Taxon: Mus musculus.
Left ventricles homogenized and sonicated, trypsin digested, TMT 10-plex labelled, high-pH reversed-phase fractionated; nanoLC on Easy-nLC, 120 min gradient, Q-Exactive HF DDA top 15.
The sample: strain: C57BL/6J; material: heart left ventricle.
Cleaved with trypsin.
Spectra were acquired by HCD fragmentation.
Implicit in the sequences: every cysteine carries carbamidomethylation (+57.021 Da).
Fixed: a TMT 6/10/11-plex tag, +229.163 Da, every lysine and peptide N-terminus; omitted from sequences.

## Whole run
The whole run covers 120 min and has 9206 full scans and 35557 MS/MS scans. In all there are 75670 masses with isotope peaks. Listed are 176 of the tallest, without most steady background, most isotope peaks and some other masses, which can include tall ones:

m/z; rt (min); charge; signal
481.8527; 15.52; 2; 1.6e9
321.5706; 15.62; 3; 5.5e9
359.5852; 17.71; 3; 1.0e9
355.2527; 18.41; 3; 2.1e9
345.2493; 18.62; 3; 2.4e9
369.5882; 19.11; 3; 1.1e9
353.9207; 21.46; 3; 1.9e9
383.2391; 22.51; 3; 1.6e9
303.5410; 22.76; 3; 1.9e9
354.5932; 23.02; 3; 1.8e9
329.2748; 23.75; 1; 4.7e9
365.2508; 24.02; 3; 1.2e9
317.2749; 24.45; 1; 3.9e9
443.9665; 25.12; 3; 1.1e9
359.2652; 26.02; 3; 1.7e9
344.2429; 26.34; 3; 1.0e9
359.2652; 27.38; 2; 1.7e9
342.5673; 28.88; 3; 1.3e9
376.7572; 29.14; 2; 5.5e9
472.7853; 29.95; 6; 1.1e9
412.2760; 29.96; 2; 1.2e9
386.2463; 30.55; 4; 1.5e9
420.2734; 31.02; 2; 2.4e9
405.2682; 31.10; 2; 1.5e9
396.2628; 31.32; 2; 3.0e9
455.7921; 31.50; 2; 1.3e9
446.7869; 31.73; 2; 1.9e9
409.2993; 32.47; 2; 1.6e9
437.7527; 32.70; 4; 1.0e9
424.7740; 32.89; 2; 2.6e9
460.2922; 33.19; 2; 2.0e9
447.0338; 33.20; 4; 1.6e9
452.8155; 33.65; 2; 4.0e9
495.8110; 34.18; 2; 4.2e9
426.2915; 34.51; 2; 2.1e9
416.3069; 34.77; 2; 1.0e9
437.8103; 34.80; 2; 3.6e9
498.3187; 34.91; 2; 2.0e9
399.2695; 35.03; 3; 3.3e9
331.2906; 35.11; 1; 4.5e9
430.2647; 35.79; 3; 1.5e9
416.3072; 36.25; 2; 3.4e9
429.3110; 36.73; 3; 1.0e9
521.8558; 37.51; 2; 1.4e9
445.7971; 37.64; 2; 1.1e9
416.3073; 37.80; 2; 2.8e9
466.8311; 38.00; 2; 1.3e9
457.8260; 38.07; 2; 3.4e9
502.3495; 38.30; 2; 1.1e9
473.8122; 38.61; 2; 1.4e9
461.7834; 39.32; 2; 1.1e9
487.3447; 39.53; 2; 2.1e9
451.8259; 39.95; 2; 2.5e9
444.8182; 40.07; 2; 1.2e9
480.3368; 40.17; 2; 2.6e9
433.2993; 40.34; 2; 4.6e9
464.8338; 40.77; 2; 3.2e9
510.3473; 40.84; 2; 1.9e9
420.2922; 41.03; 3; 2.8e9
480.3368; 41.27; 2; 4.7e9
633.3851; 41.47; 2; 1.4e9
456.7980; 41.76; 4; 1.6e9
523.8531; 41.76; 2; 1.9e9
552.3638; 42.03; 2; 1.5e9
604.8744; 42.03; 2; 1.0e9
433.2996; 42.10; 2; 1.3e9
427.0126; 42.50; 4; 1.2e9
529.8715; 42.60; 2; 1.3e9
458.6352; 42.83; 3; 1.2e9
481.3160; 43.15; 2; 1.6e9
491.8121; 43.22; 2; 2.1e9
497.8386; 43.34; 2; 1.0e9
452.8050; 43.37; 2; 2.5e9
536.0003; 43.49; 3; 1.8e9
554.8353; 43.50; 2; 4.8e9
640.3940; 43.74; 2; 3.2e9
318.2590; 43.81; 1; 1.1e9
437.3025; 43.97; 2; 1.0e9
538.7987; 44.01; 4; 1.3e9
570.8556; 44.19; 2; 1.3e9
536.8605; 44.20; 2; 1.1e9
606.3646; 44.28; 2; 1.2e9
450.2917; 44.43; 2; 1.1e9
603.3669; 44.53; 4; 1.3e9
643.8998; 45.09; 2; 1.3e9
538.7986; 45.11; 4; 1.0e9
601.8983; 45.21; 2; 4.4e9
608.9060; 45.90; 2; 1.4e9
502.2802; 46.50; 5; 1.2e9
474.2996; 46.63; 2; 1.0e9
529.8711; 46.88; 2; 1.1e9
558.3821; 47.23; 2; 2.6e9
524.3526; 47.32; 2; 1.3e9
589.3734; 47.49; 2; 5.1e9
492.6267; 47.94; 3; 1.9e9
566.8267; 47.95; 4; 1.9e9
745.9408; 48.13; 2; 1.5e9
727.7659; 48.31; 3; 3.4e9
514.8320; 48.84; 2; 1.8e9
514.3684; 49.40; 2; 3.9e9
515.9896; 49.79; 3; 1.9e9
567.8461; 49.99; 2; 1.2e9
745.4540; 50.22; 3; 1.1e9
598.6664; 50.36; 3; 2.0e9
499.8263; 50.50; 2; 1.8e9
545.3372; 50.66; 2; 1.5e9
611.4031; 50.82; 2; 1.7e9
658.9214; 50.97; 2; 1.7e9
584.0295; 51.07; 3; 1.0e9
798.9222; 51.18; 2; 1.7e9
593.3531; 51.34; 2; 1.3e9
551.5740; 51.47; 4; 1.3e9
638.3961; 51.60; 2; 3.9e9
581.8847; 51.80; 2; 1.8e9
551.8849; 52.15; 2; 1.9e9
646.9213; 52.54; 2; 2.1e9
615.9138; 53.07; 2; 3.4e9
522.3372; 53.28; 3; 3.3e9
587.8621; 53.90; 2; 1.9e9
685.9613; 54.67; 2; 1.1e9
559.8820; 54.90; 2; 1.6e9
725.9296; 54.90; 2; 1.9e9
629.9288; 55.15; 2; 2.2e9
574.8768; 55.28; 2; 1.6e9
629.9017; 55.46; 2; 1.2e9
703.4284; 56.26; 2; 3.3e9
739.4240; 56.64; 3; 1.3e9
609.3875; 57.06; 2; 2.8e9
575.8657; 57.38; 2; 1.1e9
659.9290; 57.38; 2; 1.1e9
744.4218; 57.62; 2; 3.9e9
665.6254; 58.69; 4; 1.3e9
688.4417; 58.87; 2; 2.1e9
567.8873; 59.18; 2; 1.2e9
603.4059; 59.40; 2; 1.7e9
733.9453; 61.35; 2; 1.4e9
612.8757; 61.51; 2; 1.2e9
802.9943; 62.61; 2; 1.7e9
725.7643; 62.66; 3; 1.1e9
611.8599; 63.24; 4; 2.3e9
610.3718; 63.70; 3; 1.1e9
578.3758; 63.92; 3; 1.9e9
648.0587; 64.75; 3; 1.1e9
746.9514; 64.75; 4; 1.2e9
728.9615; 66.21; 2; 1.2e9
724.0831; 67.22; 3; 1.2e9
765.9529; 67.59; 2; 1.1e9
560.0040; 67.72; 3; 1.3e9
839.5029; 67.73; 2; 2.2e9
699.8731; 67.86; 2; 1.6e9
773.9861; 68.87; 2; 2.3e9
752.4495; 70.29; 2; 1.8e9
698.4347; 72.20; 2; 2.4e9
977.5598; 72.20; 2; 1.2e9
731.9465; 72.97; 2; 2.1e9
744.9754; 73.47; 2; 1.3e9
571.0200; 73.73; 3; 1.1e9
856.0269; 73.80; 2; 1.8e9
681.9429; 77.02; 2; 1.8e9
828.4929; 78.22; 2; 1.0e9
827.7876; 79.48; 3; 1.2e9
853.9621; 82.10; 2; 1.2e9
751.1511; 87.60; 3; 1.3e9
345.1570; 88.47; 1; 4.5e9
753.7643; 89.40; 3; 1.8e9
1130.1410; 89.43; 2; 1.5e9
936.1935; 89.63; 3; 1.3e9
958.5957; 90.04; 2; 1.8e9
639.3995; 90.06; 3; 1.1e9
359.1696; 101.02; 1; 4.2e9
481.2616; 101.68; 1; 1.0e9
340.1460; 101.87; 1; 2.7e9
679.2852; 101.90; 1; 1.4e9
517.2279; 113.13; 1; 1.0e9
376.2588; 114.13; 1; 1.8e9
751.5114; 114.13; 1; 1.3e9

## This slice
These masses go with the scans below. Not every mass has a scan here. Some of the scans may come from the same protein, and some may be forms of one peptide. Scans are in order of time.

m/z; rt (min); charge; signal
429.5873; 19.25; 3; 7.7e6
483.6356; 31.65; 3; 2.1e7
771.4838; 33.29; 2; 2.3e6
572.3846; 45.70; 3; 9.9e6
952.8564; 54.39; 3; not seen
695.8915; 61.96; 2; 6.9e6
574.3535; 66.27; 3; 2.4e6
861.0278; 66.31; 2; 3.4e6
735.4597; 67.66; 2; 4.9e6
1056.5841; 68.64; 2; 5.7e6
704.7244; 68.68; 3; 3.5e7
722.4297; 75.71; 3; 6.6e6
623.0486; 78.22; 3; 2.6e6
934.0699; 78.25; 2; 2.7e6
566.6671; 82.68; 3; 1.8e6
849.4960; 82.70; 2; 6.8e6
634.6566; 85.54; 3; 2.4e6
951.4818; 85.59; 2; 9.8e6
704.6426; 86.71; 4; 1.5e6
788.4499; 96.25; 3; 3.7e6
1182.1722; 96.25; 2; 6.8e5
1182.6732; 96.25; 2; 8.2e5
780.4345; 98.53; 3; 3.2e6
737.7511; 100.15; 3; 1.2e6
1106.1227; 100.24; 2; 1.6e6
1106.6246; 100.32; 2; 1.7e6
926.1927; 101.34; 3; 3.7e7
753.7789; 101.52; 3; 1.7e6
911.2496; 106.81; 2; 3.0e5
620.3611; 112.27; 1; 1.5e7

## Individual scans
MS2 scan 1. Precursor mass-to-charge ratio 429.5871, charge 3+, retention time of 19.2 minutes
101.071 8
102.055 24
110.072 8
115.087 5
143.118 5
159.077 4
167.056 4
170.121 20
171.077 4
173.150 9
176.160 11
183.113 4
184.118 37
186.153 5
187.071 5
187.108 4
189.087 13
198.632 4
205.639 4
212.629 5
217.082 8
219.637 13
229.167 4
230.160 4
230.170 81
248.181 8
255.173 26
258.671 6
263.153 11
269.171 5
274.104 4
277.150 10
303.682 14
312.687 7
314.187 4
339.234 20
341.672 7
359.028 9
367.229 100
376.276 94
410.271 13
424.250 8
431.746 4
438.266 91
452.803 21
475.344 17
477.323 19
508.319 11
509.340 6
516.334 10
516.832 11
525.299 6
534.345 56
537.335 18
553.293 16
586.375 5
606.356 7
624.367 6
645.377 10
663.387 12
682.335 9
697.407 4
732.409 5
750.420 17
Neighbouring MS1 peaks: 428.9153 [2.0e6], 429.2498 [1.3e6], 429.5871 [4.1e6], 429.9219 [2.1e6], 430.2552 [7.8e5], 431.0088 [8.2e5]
Best match: HAVSEGTK
Match probability: 0.99
From: Histone H2B type 1-F/J/L (H2bc7, P10853) (or a close relative)
Fragment matches: 376.276 [y_1+], 477.323 [y_2+], 534.345 [y_3+], 663.387 [y_4+], 750.420 [y_5+], 367.229 [b_1+], 184.118 [b_1++], 438.266 [b_2+], 219.637 [b_2++], 537.335 [b_3+], 269.171 [b_3++], 624.367 [b_4+], 312.687 [b_4++], 230.160 [y_2-H2O++], 516.334 [y_3-H2O+], 258.671 [y_3-H2O++], 645.377 [y_4-H2O+], 732.409 [y_5-H2O+], 606.356 [b_4-H2O+], 303.682 [b_4-H2O++], 339.234 [a_1+], 410.271 [a_2+], 509.340 [a_3+], 159.077 [internal GT], 187.071 [internal EG], 187.108 [internal VS], 189.087 [internal SE-CO], 217.082 [internal SE], 274.104 [internal SEG], 102.055 [E immonium], 110.072 [H immonium], 230.170 [intact tag]

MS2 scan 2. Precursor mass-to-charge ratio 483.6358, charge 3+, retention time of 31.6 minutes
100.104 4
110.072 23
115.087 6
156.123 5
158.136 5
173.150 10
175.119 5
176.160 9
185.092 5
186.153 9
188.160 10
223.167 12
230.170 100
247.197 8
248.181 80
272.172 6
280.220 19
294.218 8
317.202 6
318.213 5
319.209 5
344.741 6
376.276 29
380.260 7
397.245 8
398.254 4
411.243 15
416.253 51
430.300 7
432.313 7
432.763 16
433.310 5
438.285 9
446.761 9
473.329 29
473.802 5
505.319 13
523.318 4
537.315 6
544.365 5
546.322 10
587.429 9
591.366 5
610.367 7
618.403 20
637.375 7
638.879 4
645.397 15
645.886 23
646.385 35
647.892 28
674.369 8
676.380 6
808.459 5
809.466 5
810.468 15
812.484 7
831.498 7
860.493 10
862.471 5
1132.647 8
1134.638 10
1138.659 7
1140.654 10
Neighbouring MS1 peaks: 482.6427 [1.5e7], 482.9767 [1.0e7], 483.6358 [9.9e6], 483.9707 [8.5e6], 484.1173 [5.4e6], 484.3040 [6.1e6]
Best match: none found

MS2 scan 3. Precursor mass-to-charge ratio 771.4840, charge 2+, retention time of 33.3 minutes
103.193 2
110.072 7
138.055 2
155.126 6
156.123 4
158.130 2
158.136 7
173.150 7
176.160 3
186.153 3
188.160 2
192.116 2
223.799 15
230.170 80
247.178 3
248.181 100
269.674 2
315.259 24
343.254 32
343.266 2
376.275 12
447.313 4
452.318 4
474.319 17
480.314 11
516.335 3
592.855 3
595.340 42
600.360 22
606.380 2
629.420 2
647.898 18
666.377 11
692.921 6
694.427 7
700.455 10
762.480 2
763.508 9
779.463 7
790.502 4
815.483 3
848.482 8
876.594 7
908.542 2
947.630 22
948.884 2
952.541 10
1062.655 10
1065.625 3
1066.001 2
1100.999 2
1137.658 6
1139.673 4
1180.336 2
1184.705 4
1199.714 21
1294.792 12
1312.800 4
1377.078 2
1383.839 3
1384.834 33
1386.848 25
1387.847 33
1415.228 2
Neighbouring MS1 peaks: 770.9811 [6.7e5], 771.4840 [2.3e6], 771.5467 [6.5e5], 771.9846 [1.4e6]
Best match: IHDN[Deamidated]KVK
Match probability: 0.75
Alternatives: another sequence or form, 0.25
From: Asporin (Aspn, Q99MQ4), if the peptide is right
Fragment matches: 376.275 [y_1+], 947.630 [y_4+], 474.319 [y_4++], 1062.655 [y_5+], 1199.714 [y_6+], 600.360 [y_6++], 343.254 [b_1+], 480.314 [b_2+], 595.340 [b_3+], 315.259 [a_1+], 452.318 [a_2+], 762.480 [precursor-H2O++], 110.072 [H immonium], 230.170 [intact tag]

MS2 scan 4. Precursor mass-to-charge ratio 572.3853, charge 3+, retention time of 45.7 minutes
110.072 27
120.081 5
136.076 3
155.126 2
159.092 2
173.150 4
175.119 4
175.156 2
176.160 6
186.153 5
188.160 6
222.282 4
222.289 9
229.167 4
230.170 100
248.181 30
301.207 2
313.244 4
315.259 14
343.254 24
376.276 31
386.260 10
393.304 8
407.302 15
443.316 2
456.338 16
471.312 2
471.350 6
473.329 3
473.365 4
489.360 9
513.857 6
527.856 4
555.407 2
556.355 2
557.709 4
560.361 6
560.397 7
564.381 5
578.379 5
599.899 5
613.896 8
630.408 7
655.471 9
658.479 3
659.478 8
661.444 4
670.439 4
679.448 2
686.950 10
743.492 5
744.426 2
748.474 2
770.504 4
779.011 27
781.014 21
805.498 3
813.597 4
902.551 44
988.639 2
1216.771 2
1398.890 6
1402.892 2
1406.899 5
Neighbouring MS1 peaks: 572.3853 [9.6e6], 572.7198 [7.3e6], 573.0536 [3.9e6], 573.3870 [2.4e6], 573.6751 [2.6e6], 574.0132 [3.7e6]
Best match: ILKPGSTALK
Match probability: 0.99
From: CAP-Gly domain-containing linker protein 1 (Clip1, Q922J3)
Fragment matches: 376.276 [y_1+], 489.360 [y_2+], 560.397 [y_3+], 661.444 [y_4+], 748.474 [y_5+], 805.498 [y_6+], 902.551 [y_7+], 630.408 [y_8++], 686.950 [y_9++], 343.254 [b_1+], 456.338 [b_2+], 813.597 [b_3+], 407.302 [b_3++], 527.856 [b_6++], 578.379 [b_7++], 613.896 [b_8++], 670.439 [b_9++], 471.350 [y_2-H2O+], 315.259 [a_1+], 230.170 [intact tag]

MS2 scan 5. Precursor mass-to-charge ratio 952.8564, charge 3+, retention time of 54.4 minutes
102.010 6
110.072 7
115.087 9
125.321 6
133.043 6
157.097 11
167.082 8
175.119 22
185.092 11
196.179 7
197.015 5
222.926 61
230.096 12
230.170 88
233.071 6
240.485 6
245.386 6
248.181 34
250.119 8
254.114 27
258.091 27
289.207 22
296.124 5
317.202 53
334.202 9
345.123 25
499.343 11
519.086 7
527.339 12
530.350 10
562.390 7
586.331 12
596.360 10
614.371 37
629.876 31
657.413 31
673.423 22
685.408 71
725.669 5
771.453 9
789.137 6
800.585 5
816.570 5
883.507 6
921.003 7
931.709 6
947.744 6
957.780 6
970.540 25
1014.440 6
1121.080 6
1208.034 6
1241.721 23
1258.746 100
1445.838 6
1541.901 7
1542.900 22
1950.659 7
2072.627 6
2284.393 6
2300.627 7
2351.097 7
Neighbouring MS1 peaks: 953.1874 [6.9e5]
Best match: SPLSAPTSPCSPSVPAFKPSQVR via the M+1 peak
Match probability: 0.90
From: FH1/FH2 domain-containing protein 3 (Fhod3, Q76LL6)
Fragment matches: 175.119 [y_1+], 586.331 [y_5+], 1258.746 [y_9+], 629.876 [y_9++], 1541.901 [y_12+], 771.453 [y_12++], 317.202 [b_1+], 527.339 [b_3+], 614.371 [b_4+], 685.408 [b_5+], 883.507 [b_7+], 970.540 [b_8+], 1241.721 [y_9-NH3+], 596.360 [b_4-H2O+], 289.207 [a_1+], 499.343 [a_3+], 657.413 [a_5+], 157.097 [internal SP-CO], 167.082 [internal SP-H2O], 185.092 [internal SP], 230.096 [internal PC-CO], 258.091 [internal PC], 345.123 [internal SPC], 673.423 [internal PAFK], 133.043 [C(cam) immonium], 230.170 [intact tag], 1542.900 [y_12+ isotope]

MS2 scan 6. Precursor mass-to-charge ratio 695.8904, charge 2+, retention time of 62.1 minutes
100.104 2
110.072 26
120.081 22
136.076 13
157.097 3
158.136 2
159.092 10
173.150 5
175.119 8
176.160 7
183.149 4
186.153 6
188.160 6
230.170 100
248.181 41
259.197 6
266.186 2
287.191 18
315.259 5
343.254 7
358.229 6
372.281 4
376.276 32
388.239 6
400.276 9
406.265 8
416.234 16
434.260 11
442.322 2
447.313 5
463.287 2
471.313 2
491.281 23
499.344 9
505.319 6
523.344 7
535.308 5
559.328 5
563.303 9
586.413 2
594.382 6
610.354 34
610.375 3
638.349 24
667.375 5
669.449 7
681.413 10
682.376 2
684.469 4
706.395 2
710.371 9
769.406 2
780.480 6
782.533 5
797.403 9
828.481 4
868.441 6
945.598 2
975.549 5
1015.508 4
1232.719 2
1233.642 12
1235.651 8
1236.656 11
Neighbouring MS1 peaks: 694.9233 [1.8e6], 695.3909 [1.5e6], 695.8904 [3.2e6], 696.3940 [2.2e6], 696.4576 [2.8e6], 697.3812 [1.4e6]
Best match: GEFFSAFK
Match probability: 0.99
From: Xanthine dehydrogenase/oxidase (Xdh, Q00519)
Fragment matches: 376.276 [y_1+], 523.344 [y_2+], 594.382 [y_3+], 681.413 [y_4+], 828.481 [y_5+], 975.549 [y_6+], 287.191 [b_1+], 416.234 [b_2+], 563.303 [b_3+], 710.371 [b_4+], 797.403 [b_5+], 868.441 [b_6+], 1015.508 [b_7+], 259.197 [a_1+], 388.239 [a_2+], 535.308 [a_3+], 682.376 [a_4+], 769.406 [a_5+], 120.081 [F immonium], 230.170 [intact tag]
Further peaks fit a co-eluting peptide: GLVLGIYAK (2+, m/z 696.46): 400.276 [b_2+], 447.313 [y_2+], 499.344 [b_3+], 610.375 [y_3+], 669.449 [b_5+], 780.480 [y_5+], 782.533 [b_6+], 945.598 [b_7+]

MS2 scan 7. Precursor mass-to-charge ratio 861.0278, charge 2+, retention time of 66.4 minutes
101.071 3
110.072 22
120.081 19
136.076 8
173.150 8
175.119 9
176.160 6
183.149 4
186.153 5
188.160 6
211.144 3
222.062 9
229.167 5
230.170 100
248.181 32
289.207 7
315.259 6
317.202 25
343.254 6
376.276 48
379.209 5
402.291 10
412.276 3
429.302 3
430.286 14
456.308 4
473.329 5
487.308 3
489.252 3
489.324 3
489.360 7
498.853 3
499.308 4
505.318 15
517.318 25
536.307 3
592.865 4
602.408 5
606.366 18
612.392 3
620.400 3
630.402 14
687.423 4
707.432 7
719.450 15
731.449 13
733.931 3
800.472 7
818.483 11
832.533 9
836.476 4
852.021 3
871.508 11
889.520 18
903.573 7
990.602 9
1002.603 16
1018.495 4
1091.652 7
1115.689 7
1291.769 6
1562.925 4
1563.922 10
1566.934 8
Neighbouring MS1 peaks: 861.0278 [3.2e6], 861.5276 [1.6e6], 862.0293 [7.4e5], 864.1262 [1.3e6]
Best match: SISLTSALLTEK
Match probability: 0.99
From: CAP-Gly domain-containing linker protein 1 (Clip1, Q922J3)
Fragment matches: 376.276 [y_1+], 505.318 [y_2+], 606.366 [y_3+], 719.450 [y_4+], 832.533 [y_5+], 903.573 [y_6+], 990.602 [y_7+], 1091.652 [y_8+], 1291.769 [y_10+], 317.202 [b_1+], 430.286 [b_2+], 517.318 [b_3+], 630.402 [b_4+], 731.449 [b_5+], 818.483 [b_6+], 889.520 [b_7+], 1002.603 [b_8+], 1115.689 [b_9+], 487.308 [y_2-H2O+], 412.276 [b_2-H2O+], 499.308 [b_3-H2O+], 612.392 [b_4-H2O+], 800.472 [b_6-H2O+], 871.508 [b_7-H2O+], 289.207 [a_1+], 402.291 [a_2+], 489.324 [a_3+], 602.408 [a_4+], 852.021 [precursor-H2O++], 230.170 [intact tag]

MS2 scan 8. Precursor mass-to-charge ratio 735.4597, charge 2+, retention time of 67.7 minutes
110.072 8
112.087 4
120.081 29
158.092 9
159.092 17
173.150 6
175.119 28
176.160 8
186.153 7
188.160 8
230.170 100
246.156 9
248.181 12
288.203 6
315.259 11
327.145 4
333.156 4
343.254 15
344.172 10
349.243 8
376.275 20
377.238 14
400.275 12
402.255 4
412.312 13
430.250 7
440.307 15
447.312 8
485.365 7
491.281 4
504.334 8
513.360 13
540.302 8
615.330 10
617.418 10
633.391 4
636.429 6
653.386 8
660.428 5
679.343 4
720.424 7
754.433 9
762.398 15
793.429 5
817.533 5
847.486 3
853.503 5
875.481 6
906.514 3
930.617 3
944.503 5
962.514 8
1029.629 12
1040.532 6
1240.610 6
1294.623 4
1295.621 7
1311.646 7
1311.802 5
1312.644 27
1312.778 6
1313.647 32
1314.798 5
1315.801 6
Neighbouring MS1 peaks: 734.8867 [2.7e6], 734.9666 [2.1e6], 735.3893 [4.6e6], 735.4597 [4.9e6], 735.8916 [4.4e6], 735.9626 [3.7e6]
Best match: FYLTVLQK
Match probability: 0.99
From: Xanthine dehydrogenase/oxidase (Xdh, Q00519)
Fragment matches: 376.275 [y_1+], 504.334 [y_2+], 617.418 [y_3+], 817.533 [y_5+], 930.617 [y_6+], 377.238 [b_1+], 540.302 [b_2+], 653.386 [b_3+], 754.433 [b_4+], 853.503 [b_5+], 349.243 [a_1+], 120.081 [F immonium], 230.170 [intact tag]

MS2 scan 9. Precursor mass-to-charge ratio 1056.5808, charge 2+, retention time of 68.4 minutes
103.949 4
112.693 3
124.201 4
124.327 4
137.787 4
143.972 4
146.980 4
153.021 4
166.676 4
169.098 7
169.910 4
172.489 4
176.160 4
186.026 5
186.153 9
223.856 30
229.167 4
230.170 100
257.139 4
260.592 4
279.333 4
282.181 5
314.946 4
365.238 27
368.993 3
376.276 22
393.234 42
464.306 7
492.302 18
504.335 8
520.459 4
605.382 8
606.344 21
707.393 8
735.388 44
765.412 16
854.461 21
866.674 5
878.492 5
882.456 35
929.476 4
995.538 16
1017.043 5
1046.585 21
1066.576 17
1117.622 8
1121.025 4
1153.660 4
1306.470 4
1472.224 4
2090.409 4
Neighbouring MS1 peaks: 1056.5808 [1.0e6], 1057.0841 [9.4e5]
Best match: YVNEFLAPALCTQK
Match probability: 0.99
From: phosphopyruvate hydratase (Eno1, B0QZL1)
Fragment matches: 376.276 [y_1+], 504.335 [y_2+], 605.382 [y_3+], 765.412 [y_4+], 878.492 [y_5+], 1046.585 [y_7+], 1117.622 [y_8+], 393.234 [b_1+], 492.302 [b_2+], 606.344 [b_3+], 735.388 [b_4+], 882.456 [b_5+], 995.538 [b_6+], 1066.576 [b_7+], 365.238 [a_1+], 464.306 [a_2+], 707.393 [a_4+], 854.461 [a_5+], 169.098 [internal AP], 282.181 [internal LAP], 230.170 [intact tag]

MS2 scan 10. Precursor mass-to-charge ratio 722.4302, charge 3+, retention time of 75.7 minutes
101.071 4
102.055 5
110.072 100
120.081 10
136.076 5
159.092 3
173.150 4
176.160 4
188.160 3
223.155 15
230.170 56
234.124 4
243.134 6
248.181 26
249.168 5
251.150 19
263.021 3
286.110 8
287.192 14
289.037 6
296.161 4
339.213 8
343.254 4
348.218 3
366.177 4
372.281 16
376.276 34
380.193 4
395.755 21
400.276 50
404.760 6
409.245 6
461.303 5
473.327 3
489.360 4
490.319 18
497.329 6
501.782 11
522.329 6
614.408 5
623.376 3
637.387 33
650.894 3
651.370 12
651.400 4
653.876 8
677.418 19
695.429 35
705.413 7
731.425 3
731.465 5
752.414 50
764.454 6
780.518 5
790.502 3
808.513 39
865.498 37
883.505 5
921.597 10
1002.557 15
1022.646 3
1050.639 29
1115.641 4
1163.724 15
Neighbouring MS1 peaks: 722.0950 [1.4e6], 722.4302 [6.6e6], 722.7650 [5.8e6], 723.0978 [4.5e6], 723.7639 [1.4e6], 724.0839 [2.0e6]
Best match: GLPPTLLELHLDFNK
Match probability: 0.99
From: Asporin (Aspn, Q99MQ4)
Fragment matches: 376.276 [y_1+], 490.319 [y_2+], 637.387 [y_3+], 752.414 [y_4+], 865.498 [y_5+], 1002.557 [y_6+], 501.782 [y_6++], 1115.641 [y_7+], 883.505 [y_13++], 287.192 [b_1+], 400.276 [b_2+], 497.329 [b_3+], 695.429 [b_5+], 808.513 [b_6+], 921.597 [b_7+], 1050.639 [b_8+], 1163.724 [b_9+], 650.894 [b_10++], 677.418 [b_5-H2O+], 790.502 [b_6-H2O+], 372.281 [a_2+], 780.518 [a_6+], 1022.646 [a_8+], 223.155 [internal LH-CO], 243.134 [internal LE], 251.150 [internal LH], 296.161 [internal PPT], 366.177 [internal HLD], 380.193 [internal ELH], 409.245 [internal LPPT], 522.329 [internal PPTLL], 651.370 [internal PPTLLE], 102.055 [E immonium], 110.072 [H immonium], 120.081 [F immonium], 230.170 [intact tag], 651.400 [b_10++ isotope]

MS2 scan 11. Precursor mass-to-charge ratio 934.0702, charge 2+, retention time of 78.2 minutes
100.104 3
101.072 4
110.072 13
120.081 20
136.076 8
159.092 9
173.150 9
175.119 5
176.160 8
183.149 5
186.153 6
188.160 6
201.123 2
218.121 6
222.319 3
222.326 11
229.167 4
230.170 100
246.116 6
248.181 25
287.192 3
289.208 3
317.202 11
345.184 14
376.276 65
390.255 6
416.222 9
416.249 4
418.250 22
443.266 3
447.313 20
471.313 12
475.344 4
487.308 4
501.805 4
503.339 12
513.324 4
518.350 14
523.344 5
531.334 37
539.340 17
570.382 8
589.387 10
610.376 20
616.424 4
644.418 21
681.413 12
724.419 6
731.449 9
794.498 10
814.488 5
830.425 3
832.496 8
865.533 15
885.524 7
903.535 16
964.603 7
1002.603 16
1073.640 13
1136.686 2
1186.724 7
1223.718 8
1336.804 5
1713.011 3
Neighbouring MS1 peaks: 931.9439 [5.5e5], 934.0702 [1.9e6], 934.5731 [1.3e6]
Best match: STLISTAVALAAYK
Match probability: 0.99
From: Xanthine dehydrogenase/oxidase (Xdh, Q00519)
Fragment matches: 376.276 [y_1+], 539.340 [y_2+], 610.376 [y_3+], 681.413 [y_4+], 794.498 [y_5+], 865.533 [y_6+], 964.603 [y_7+], 1136.686 [y_9+], 1223.718 [y_10+], 1336.804 [y_11+], 317.202 [b_1+], 418.250 [b_2+], 531.334 [b_3+], 644.418 [b_4+], 731.449 [b_5+], 832.496 [b_6+], 903.535 [b_7+], 1002.603 [b_8+], 1073.640 [b_9+], 1186.724 [b_10+], 513.324 [b_3-H2O+], 814.488 [b_6-H2O+], 885.524 [b_7-H2O+], 289.208 [a_1+], 390.255 [a_2+], 503.339 [a_3+], 616.424 [a_4+], 201.123 [internal IS], 136.076 [Y immonium], 230.170 [intact tag]

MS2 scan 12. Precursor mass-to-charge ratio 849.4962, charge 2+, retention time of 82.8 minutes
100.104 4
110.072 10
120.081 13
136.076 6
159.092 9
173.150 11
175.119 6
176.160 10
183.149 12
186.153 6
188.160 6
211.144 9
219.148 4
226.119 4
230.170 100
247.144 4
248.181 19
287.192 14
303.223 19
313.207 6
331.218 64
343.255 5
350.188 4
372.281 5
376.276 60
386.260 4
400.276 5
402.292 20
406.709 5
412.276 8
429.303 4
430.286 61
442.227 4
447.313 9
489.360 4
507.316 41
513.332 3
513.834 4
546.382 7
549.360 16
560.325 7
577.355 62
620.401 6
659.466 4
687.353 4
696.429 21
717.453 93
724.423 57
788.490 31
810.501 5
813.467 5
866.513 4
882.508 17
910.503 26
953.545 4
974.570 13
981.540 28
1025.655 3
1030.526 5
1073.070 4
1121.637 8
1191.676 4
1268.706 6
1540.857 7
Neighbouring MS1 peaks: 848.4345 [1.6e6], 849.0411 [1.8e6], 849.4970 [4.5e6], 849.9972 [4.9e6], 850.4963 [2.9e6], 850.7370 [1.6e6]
Best match: TVFFWAPIMK
Match probability: 0.99
From: Mitochondrial pyruvate carrier 2 (Mpc2, Q9D023)
Fragment matches: 376.276 [y_1+], 507.316 [y_2+], 620.401 [y_3+], 717.453 [y_4+], 788.490 [y_5+], 974.570 [y_6+], 1121.637 [y_7+], 1268.706 [y_8+], 331.218 [b_1+], 430.286 [b_2+], 577.355 [b_3+], 724.423 [b_4+], 910.503 [b_5+], 981.540 [b_6+], 1191.676 [b_8+], 412.276 [b_2-H2O+], 303.223 [a_1+], 402.292 [a_2+], 549.360 [a_3+], 696.429 [a_4+], 882.508 [a_5+], 953.545 [a_6+], 183.149 [internal PI-CO], 211.144 [internal PI], 219.148 [internal VF-CO], 247.144 [internal VF], 120.081 [F immonium], 159.092 [W immonium], 230.170 [intact tag]

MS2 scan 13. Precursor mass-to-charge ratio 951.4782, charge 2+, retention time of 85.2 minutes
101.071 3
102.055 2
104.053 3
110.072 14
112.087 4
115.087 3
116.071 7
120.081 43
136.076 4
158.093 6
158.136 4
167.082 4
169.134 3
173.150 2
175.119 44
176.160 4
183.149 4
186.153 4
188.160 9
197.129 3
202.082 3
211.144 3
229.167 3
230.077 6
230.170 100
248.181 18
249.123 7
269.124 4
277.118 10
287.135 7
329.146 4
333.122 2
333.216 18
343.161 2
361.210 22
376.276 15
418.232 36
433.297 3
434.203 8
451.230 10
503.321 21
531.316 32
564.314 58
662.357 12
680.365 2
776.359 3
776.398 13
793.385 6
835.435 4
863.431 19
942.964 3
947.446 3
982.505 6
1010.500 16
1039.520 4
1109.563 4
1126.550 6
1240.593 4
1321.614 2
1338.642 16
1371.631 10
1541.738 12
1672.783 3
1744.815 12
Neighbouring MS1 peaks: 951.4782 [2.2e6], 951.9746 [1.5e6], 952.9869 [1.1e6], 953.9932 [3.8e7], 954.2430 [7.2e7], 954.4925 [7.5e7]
Best match: MGIMNSFVNDIFER
Match probability: 0.99
From: Histone H2B type 1-F/J/L (H2bc7, P10853) (or a close relative)
Fragment matches: 175.119 [y_1+], 451.230 [y_3+], 564.314 [y_4+], 793.385 [y_6+], 1039.520 [y_8+], 1126.550 [y_9+], 1240.593 [y_10+], 1371.631 [y_11+], 1541.738 [y_13+], 361.210 [b_1+], 418.232 [b_2+], 531.316 [b_3+], 662.357 [b_4+], 776.398 [b_5+], 863.431 [b_6+], 1010.500 [b_7+], 1109.563 [b_8+], 1338.642 [b_10+], 158.093 [y_1-NH3+], 287.135 [y_2-NH3+], 434.203 [y_3-NH3+], 776.359 [y_6-NH3+], 1321.614 [b_10-NH3+], 333.216 [a_1+], 503.321 [a_3+], 835.435 [a_6+], 982.505 [a_7+], 942.964 [precursor-NH3++], 202.082 [internal NS], 230.077 [internal ND], 249.123 [internal FE-CO], 277.118 [internal FE], 329.146 [internal VND], 333.122 [internal MNS], 343.161 [internal NDI], 102.055 [E immonium], 104.053 [M immonium], 112.087 [R-NH3 immonium], 120.081 [F immonium], 230.170 [intact tag]

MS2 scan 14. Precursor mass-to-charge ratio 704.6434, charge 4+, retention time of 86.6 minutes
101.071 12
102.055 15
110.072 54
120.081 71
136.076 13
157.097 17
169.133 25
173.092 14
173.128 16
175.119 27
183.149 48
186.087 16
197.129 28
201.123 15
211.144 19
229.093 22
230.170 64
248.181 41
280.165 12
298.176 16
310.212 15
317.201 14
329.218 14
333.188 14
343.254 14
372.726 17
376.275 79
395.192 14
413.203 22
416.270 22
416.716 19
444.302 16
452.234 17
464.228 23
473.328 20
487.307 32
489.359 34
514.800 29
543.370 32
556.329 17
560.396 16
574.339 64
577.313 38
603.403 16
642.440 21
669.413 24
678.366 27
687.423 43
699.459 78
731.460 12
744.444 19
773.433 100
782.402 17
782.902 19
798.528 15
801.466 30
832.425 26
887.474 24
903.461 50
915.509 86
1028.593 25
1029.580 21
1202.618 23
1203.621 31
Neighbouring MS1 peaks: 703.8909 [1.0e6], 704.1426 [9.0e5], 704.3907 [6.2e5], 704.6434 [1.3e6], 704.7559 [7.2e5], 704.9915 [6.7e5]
Best match: SVASIGGNIITASPISDLNPVLMASR via the M+3 peak
Match probability: 0.99
From: Xanthine dehydrogenase/oxidase (Xdh, Q00519)
Fragment matches: 175.119 [y_1+], 333.188 [y_3+], 464.228 [y_4+], 577.313 [y_5+], 773.433 [y_7+], 887.474 [y_8+], 1202.618 [y_11+], 317.201 [b_1+], 416.270 [b_2+], 487.307 [b_3+], 574.339 [b_4+], 687.423 [b_5+], 744.444 [b_6+], 801.466 [b_7+], 915.509 [b_8+], 1028.593 [b_9+], 556.329 [b_4-H2O+], 669.413 [b_5-H2O+], 229.093 [internal GGN], 280.165 [internal SPI-H2O], 298.176 [internal SPI], 310.212 [internal PVL], 413.203 [internal PISD], 230.170 [intact tag], 1203.621 [y_11+ isotope]

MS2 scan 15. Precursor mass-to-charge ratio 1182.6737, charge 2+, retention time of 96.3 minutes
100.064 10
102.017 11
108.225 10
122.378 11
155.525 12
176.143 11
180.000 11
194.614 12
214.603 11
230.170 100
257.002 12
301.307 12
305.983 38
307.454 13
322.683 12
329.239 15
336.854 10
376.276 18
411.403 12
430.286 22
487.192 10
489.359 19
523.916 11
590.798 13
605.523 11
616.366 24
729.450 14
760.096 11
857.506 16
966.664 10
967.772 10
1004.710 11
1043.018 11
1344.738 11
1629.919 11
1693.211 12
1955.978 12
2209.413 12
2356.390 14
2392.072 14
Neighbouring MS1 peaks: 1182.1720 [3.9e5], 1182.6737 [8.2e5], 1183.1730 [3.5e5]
Best match: VTWIQVSTMEELLDLK via the M+1 peak
Match probability: 0.90
From: Xanthine dehydrogenase/oxidase (Xdh, Q00519)
Fragment matches: 376.276 [y_1+], 489.359 [y_2+], 329.239 [b_1+], 430.286 [b_2+], 616.366 [b_3+], 729.450 [b_4+], 857.506 [b_5+], 230.170 [intact tag]

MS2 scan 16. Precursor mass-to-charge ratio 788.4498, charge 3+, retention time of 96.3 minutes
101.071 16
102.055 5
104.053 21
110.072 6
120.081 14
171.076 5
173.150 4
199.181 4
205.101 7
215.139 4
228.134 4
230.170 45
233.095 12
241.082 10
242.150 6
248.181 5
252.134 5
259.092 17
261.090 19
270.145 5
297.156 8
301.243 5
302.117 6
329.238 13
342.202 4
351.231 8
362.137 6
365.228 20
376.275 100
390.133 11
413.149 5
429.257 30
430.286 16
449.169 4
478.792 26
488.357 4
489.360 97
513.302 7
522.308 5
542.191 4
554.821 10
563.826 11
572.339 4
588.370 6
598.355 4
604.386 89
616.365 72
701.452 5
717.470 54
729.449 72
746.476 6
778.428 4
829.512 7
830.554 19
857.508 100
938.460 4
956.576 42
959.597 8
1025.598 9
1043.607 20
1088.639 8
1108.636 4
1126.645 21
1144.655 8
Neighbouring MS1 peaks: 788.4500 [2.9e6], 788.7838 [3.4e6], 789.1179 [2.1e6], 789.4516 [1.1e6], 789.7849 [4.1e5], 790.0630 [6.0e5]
Best match: VTWIQVSTMEELLDLK
Match probability: 0.99
From: Xanthine dehydrogenase/oxidase (Xdh, Q00519)
Fragment matches: 376.275 [y_1+], 489.360 [y_2+], 604.386 [y_3+], 717.470 [y_4+], 830.554 [y_5+], 959.597 [y_6+], 1088.639 [y_7+], 329.238 [b_1+], 430.286 [b_2+], 616.365 [b_3+], 729.449 [b_4+], 857.508 [b_5+], 956.576 [b_6+], 1043.607 [b_7+], 1144.655 [b_8+], 598.355 [b_3-H2O+], 1025.598 [b_7-H2O+], 1126.645 [b_8-H2O+], 301.243 [a_1+], 588.370 [a_3+], 701.452 [a_4+], 829.512 [a_5+], 205.101 [internal TM-CO], 228.134 [internal QV], 233.095 [internal TM], 241.082 [internal EE-H2O], 242.150 [internal IQ], 259.092 [internal EE], 261.090 [internal ME], 342.202 [internal LLD], 362.137 [internal TME], 390.133 [internal MEE], 449.169 [internal STME], 101.071 [Q immonium], 102.055 [E immonium], 104.053 [M immonium], 230.170 [intact tag]

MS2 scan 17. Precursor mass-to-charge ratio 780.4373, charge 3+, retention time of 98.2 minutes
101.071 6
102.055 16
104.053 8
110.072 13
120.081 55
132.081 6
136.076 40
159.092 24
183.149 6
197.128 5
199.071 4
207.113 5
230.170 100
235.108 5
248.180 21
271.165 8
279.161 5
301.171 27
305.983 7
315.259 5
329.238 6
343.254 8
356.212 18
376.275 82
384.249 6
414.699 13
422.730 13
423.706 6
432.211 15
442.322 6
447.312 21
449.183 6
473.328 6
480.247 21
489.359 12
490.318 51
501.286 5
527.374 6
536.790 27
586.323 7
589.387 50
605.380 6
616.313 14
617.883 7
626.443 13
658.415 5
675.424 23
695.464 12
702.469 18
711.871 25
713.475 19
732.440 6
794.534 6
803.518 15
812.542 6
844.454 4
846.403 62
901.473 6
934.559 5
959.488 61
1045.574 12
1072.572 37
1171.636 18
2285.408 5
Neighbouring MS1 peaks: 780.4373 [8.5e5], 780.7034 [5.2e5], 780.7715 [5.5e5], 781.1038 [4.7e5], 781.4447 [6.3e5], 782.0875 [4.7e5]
Best match: DGVDTELLVYAMTLVNK
Match probability: 0.99
From: FH1/FH2 domain-containing protein 3 (Fhod3, Q76LL6)
Fragment matches: 376.275 [y_1+], 490.318 [y_2+], 589.387 [y_3+], 702.469 [y_4+], 803.518 [y_5+], 934.559 [y_6+], 501.286 [b_3+], 616.313 [b_4+], 846.403 [b_6+], 959.488 [b_7+], 1072.572 [b_8+], 1171.636 [b_9+], 207.113 [internal YA-CO], 235.108 [internal YA], 102.055 [E immonium], 104.053 [M immonium], 136.076 [Y immonium], 230.170 [intact tag]

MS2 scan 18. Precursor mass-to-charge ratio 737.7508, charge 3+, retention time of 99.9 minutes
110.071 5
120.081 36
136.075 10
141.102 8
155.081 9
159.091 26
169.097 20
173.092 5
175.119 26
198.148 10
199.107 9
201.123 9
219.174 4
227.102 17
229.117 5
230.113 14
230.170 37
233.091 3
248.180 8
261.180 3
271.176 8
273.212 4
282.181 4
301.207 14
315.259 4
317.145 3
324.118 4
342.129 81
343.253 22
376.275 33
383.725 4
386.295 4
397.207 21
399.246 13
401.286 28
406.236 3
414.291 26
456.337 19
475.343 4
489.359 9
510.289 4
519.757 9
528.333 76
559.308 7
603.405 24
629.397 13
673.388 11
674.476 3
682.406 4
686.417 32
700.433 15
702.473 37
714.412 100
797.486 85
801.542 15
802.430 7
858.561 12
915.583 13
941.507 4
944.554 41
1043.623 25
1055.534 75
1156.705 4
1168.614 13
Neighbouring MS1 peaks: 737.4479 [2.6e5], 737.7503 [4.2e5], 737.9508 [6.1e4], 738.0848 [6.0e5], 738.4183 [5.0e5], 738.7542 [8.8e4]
Best match: AINWPEDIVFPALDILR
Match probability: 0.99
From: Phospholipase A-2-activating protein (Plaa, P27612)
Fragment matches: 175.119 [y_1+], 401.286 [y_3+], 629.397 [y_5+], 700.433 [y_6+], 797.486 [y_7+], 399.246 [y_7++], 944.554 [y_8+], 1043.623 [y_9+], 1156.705 [y_10+], 301.207 [b_1+], 414.291 [b_2+], 528.333 [b_3+], 714.412 [b_4+], 1055.534 [b_7+], 1168.614 [b_8+], 271.176 [y_2-NH3+], 273.212 [a_1+], 386.295 [a_2+], 686.417 [a_4+], 141.102 [internal PA-CO], 169.097 [internal PA], 199.107 [internal PE-CO], 201.123 [internal DI-CO], 227.102 [internal PE], 229.117 [internal DI], 282.181 [internal PAL], 324.118 [internal PED-H2O], 342.129 [internal PED], 397.207 [internal PALD], 510.289 [internal PALDI], 120.081 [F immonium], 159.091 [W immonium], 230.170 [intact tag]

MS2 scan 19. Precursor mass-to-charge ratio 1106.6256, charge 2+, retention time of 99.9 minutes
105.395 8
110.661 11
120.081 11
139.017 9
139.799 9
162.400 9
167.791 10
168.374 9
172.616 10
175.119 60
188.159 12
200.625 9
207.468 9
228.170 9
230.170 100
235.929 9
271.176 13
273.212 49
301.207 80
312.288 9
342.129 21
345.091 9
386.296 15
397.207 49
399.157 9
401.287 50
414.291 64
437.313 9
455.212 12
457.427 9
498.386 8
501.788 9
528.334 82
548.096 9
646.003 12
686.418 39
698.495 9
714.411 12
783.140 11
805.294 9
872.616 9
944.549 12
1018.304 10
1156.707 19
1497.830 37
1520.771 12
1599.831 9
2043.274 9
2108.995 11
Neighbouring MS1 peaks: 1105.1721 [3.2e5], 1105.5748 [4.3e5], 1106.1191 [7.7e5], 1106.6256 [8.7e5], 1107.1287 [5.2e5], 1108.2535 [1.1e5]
Best match: AINWPEDIVFPALDILR via the M+1 peak
Match probability: 0.99
From: Phospholipase A-2-activating protein (Plaa, P27612)
Fragment matches: 175.119 [y_1+], 401.287 [y_3+], 944.549 [y_8+], 1156.707 [y_10+], 1497.830 [y_13+], 301.207 [b_1+], 414.291 [b_2+], 528.334 [b_3+], 714.411 [b_4+], 271.176 [y_2-NH3+], 273.212 [a_1+], 386.296 [a_2+], 686.418 [a_4+], 342.129 [internal PED], 397.207 [internal PALD], 455.212 [internal PEDI], 120.081 [F immonium], 230.170 [intact tag]

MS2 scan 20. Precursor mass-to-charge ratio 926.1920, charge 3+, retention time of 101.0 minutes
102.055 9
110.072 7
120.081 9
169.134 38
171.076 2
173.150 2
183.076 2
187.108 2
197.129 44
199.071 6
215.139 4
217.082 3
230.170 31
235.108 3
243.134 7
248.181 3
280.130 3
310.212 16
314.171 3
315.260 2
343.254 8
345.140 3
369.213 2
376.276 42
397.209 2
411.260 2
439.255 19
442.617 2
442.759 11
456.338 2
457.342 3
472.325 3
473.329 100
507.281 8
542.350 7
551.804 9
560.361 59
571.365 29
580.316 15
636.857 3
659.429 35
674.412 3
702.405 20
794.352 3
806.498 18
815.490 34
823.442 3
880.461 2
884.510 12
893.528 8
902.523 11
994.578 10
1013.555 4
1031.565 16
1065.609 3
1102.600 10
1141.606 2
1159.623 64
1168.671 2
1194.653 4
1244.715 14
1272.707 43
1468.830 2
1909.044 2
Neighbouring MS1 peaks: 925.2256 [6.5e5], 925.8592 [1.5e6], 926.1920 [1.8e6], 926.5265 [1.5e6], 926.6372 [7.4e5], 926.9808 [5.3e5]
Best match: unknown

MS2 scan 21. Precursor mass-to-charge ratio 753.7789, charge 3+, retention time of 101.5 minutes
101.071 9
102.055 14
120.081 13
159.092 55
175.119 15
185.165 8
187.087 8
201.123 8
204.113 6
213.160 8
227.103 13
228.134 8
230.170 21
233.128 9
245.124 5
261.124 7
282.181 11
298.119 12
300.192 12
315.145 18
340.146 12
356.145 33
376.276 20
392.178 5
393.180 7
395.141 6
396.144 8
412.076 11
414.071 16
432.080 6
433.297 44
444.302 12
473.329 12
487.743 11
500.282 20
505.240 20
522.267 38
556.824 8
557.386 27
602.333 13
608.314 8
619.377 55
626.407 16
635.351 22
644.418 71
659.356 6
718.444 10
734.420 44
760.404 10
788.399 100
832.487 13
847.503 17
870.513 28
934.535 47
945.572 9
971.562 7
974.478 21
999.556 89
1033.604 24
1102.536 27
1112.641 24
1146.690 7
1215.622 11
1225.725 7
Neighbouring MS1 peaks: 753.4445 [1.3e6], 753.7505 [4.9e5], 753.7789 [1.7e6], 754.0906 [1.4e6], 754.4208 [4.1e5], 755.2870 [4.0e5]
Best match: TLLSPEEILVSIVIPYSR via the M+1 peak
Match probability: 0.99
From: Xanthine dehydrogenase/oxidase (Xdh, Q00519)
Fragment matches: 175.119 [y_1+], 522.267 [y_4+], 635.351 [y_5+], 734.420 [y_6+], 847.503 [y_7+], 934.535 [y_8+], 1033.604 [y_9+], 1146.690 [y_10+], 444.302 [b_2+], 557.386 [b_3+], 644.418 [b_4+], 870.513 [b_6+], 999.556 [b_7+], 1112.641 [b_8+], 1225.725 [b_9+], 245.124 [y_2-NH3+], 505.240 [y_4-NH3+], 626.407 [b_4-H2O+], 971.562 [a_7+], 185.165 [internal LV-CO], 201.123 [internal LS], 213.160 [internal LV], 227.103 [internal PE], 233.128 [internal PY-CO], 261.124 [internal PY], 282.181 [internal LVS-H2O], 300.192 [internal LVS], 356.145 [internal PEE], 102.055 [E immonium], 230.170 [intact tag]

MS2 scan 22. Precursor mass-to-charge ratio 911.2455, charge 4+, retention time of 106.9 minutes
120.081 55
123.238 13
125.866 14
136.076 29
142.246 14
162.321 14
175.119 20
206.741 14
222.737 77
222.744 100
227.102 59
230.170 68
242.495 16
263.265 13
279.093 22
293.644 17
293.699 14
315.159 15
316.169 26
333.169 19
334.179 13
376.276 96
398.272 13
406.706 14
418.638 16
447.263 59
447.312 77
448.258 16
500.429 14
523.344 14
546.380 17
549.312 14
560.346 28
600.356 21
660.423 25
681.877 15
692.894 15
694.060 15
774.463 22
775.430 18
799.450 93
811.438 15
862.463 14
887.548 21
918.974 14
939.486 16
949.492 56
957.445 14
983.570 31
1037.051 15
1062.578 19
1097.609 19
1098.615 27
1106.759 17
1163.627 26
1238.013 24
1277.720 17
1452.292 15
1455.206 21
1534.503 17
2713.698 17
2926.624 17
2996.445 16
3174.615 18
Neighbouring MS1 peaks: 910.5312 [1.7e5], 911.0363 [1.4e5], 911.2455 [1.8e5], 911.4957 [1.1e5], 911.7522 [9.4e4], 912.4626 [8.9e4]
Best match: IQEAQLANPEVPLGSAEQFLLTLSSISELSAR via the M+1 peak
Match probability: 0.80
Alternatives: IQEAQLANPEVPLGSAEQ[Deamidated]FLLTLSSISELSAR, 0.05
From: FH1/FH2 domain-containing protein 3 (Fhod3, Q76LL6)
Fragment matches for the first candidate: 175.119 [y_1+], 775.430 [y_7+], 862.463 [y_8+], 949.492 [y_9+], 1062.578 [y_10+], 1163.627 [y_11+], 600.356 [b_3+], 799.450 [b_5+], 983.570 [b_7+], 1097.609 [b_8+], 120.081 [F immonium], 230.170 [intact tag], 1098.615 [b_8+ isotope]

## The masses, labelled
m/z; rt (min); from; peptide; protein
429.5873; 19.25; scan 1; HAVSEGTK; H2bc7 (or a close relative)
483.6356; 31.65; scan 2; not assigned; -
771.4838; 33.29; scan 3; IHDN[Deamidated]KVK (uncertain); Aspn, if the peptide is right
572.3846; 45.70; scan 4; ILKPGSTALK; Clip1
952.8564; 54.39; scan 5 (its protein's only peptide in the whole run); SPLSAPTSPCSPSVPAFKPSQVR via the M+1 peak; Fhod3 (rests on one peptide)
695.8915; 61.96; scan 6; GEFFSAFK; Xdh
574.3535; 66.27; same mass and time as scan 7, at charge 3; SISLTSALLTEK; Clip1
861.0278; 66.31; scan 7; SISLTSALLTEK; Clip1
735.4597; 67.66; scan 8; FYLTVLQK; Xdh
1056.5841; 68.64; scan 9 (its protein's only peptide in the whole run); YVNEFLAPALCTQK; Eno1 (rests on one peptide)
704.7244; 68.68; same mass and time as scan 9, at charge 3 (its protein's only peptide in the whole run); YVNEFLAPALCTQK; Eno1 (rests on one peptide)
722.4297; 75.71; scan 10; GLPPTLLELHLDFNK; Aspn
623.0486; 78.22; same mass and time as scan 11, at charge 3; STLISTAVALAAYK; Xdh
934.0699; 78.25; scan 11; STLISTAVALAAYK; Xdh
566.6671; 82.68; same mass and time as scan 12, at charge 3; TVFFWAPIMK; Mpc2
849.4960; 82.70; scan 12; TVFFWAPIMK; Mpc2
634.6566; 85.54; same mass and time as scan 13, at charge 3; MGIMNSFVNDIFER; H2bc7 (or a close relative)
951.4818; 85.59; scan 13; MGIMNSFVNDIFER; H2bc7 (or a close relative)
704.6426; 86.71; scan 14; SVASIGGNIITASPISDLNPVLMASR via the M+3 peak; Xdh
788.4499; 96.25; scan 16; VTWIQVSTMEELLDLK; Xdh
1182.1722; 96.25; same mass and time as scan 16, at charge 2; VTWIQVSTMEELLDLK; Xdh
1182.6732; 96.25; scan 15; VTWIQVSTMEELLDLK via the M+1 peak; Xdh
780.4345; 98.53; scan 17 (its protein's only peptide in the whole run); DGVDTELLVYAMTLVNK; Fhod3 (rests on one peptide)
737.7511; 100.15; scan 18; AINWPEDIVFPALDILR; Plaa
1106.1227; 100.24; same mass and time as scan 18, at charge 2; AINWPEDIVFPALDILR; Plaa
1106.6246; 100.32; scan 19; AINWPEDIVFPALDILR via the M+1 peak; Plaa
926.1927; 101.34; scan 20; not assigned; -
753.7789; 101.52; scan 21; TLLSPEEILVSIVIPYSR via the M+1 peak; Xdh
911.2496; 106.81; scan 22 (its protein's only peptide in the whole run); IQEAQLANPEVPLGSAEQFLLTLSSISELSAR via the M+1 peak (uncertain); Fhod3 (rests on one peptide)
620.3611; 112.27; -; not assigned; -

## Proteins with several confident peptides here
- Scans 1 and 13: 2 peptides of Histone H2B type 1-F/J/L (H2bc7, P10853). These scans cover residues 60-73 and 110-117 of its 126 residues. Each could also come from a close relative.
- Scans 4 and 7: 2 peptides of CAP-Gly domain-containing linker protein 1 (Clip1, Q922J3). These scans cover residues 15-24 and 1187-1198 of its 1391 residues.
- Scans 5, 17 and 22: 3 peptides of FH1/FH2 domain-containing protein 3 (Fhod3, Q76LL6). These scans cover residues 255-271, 373-395 and 1171-1202 of its 1578 residues.
- Scans 6, 8, 11, 14, 15, 16 and 21: 6 peptides of Xanthine dehydrogenase/oxidase (Xdh, Q00519). These scans cover residues 236-251, 346-371, 398-415, 417-424, 521-528 and 808-821 of its 1335 residues.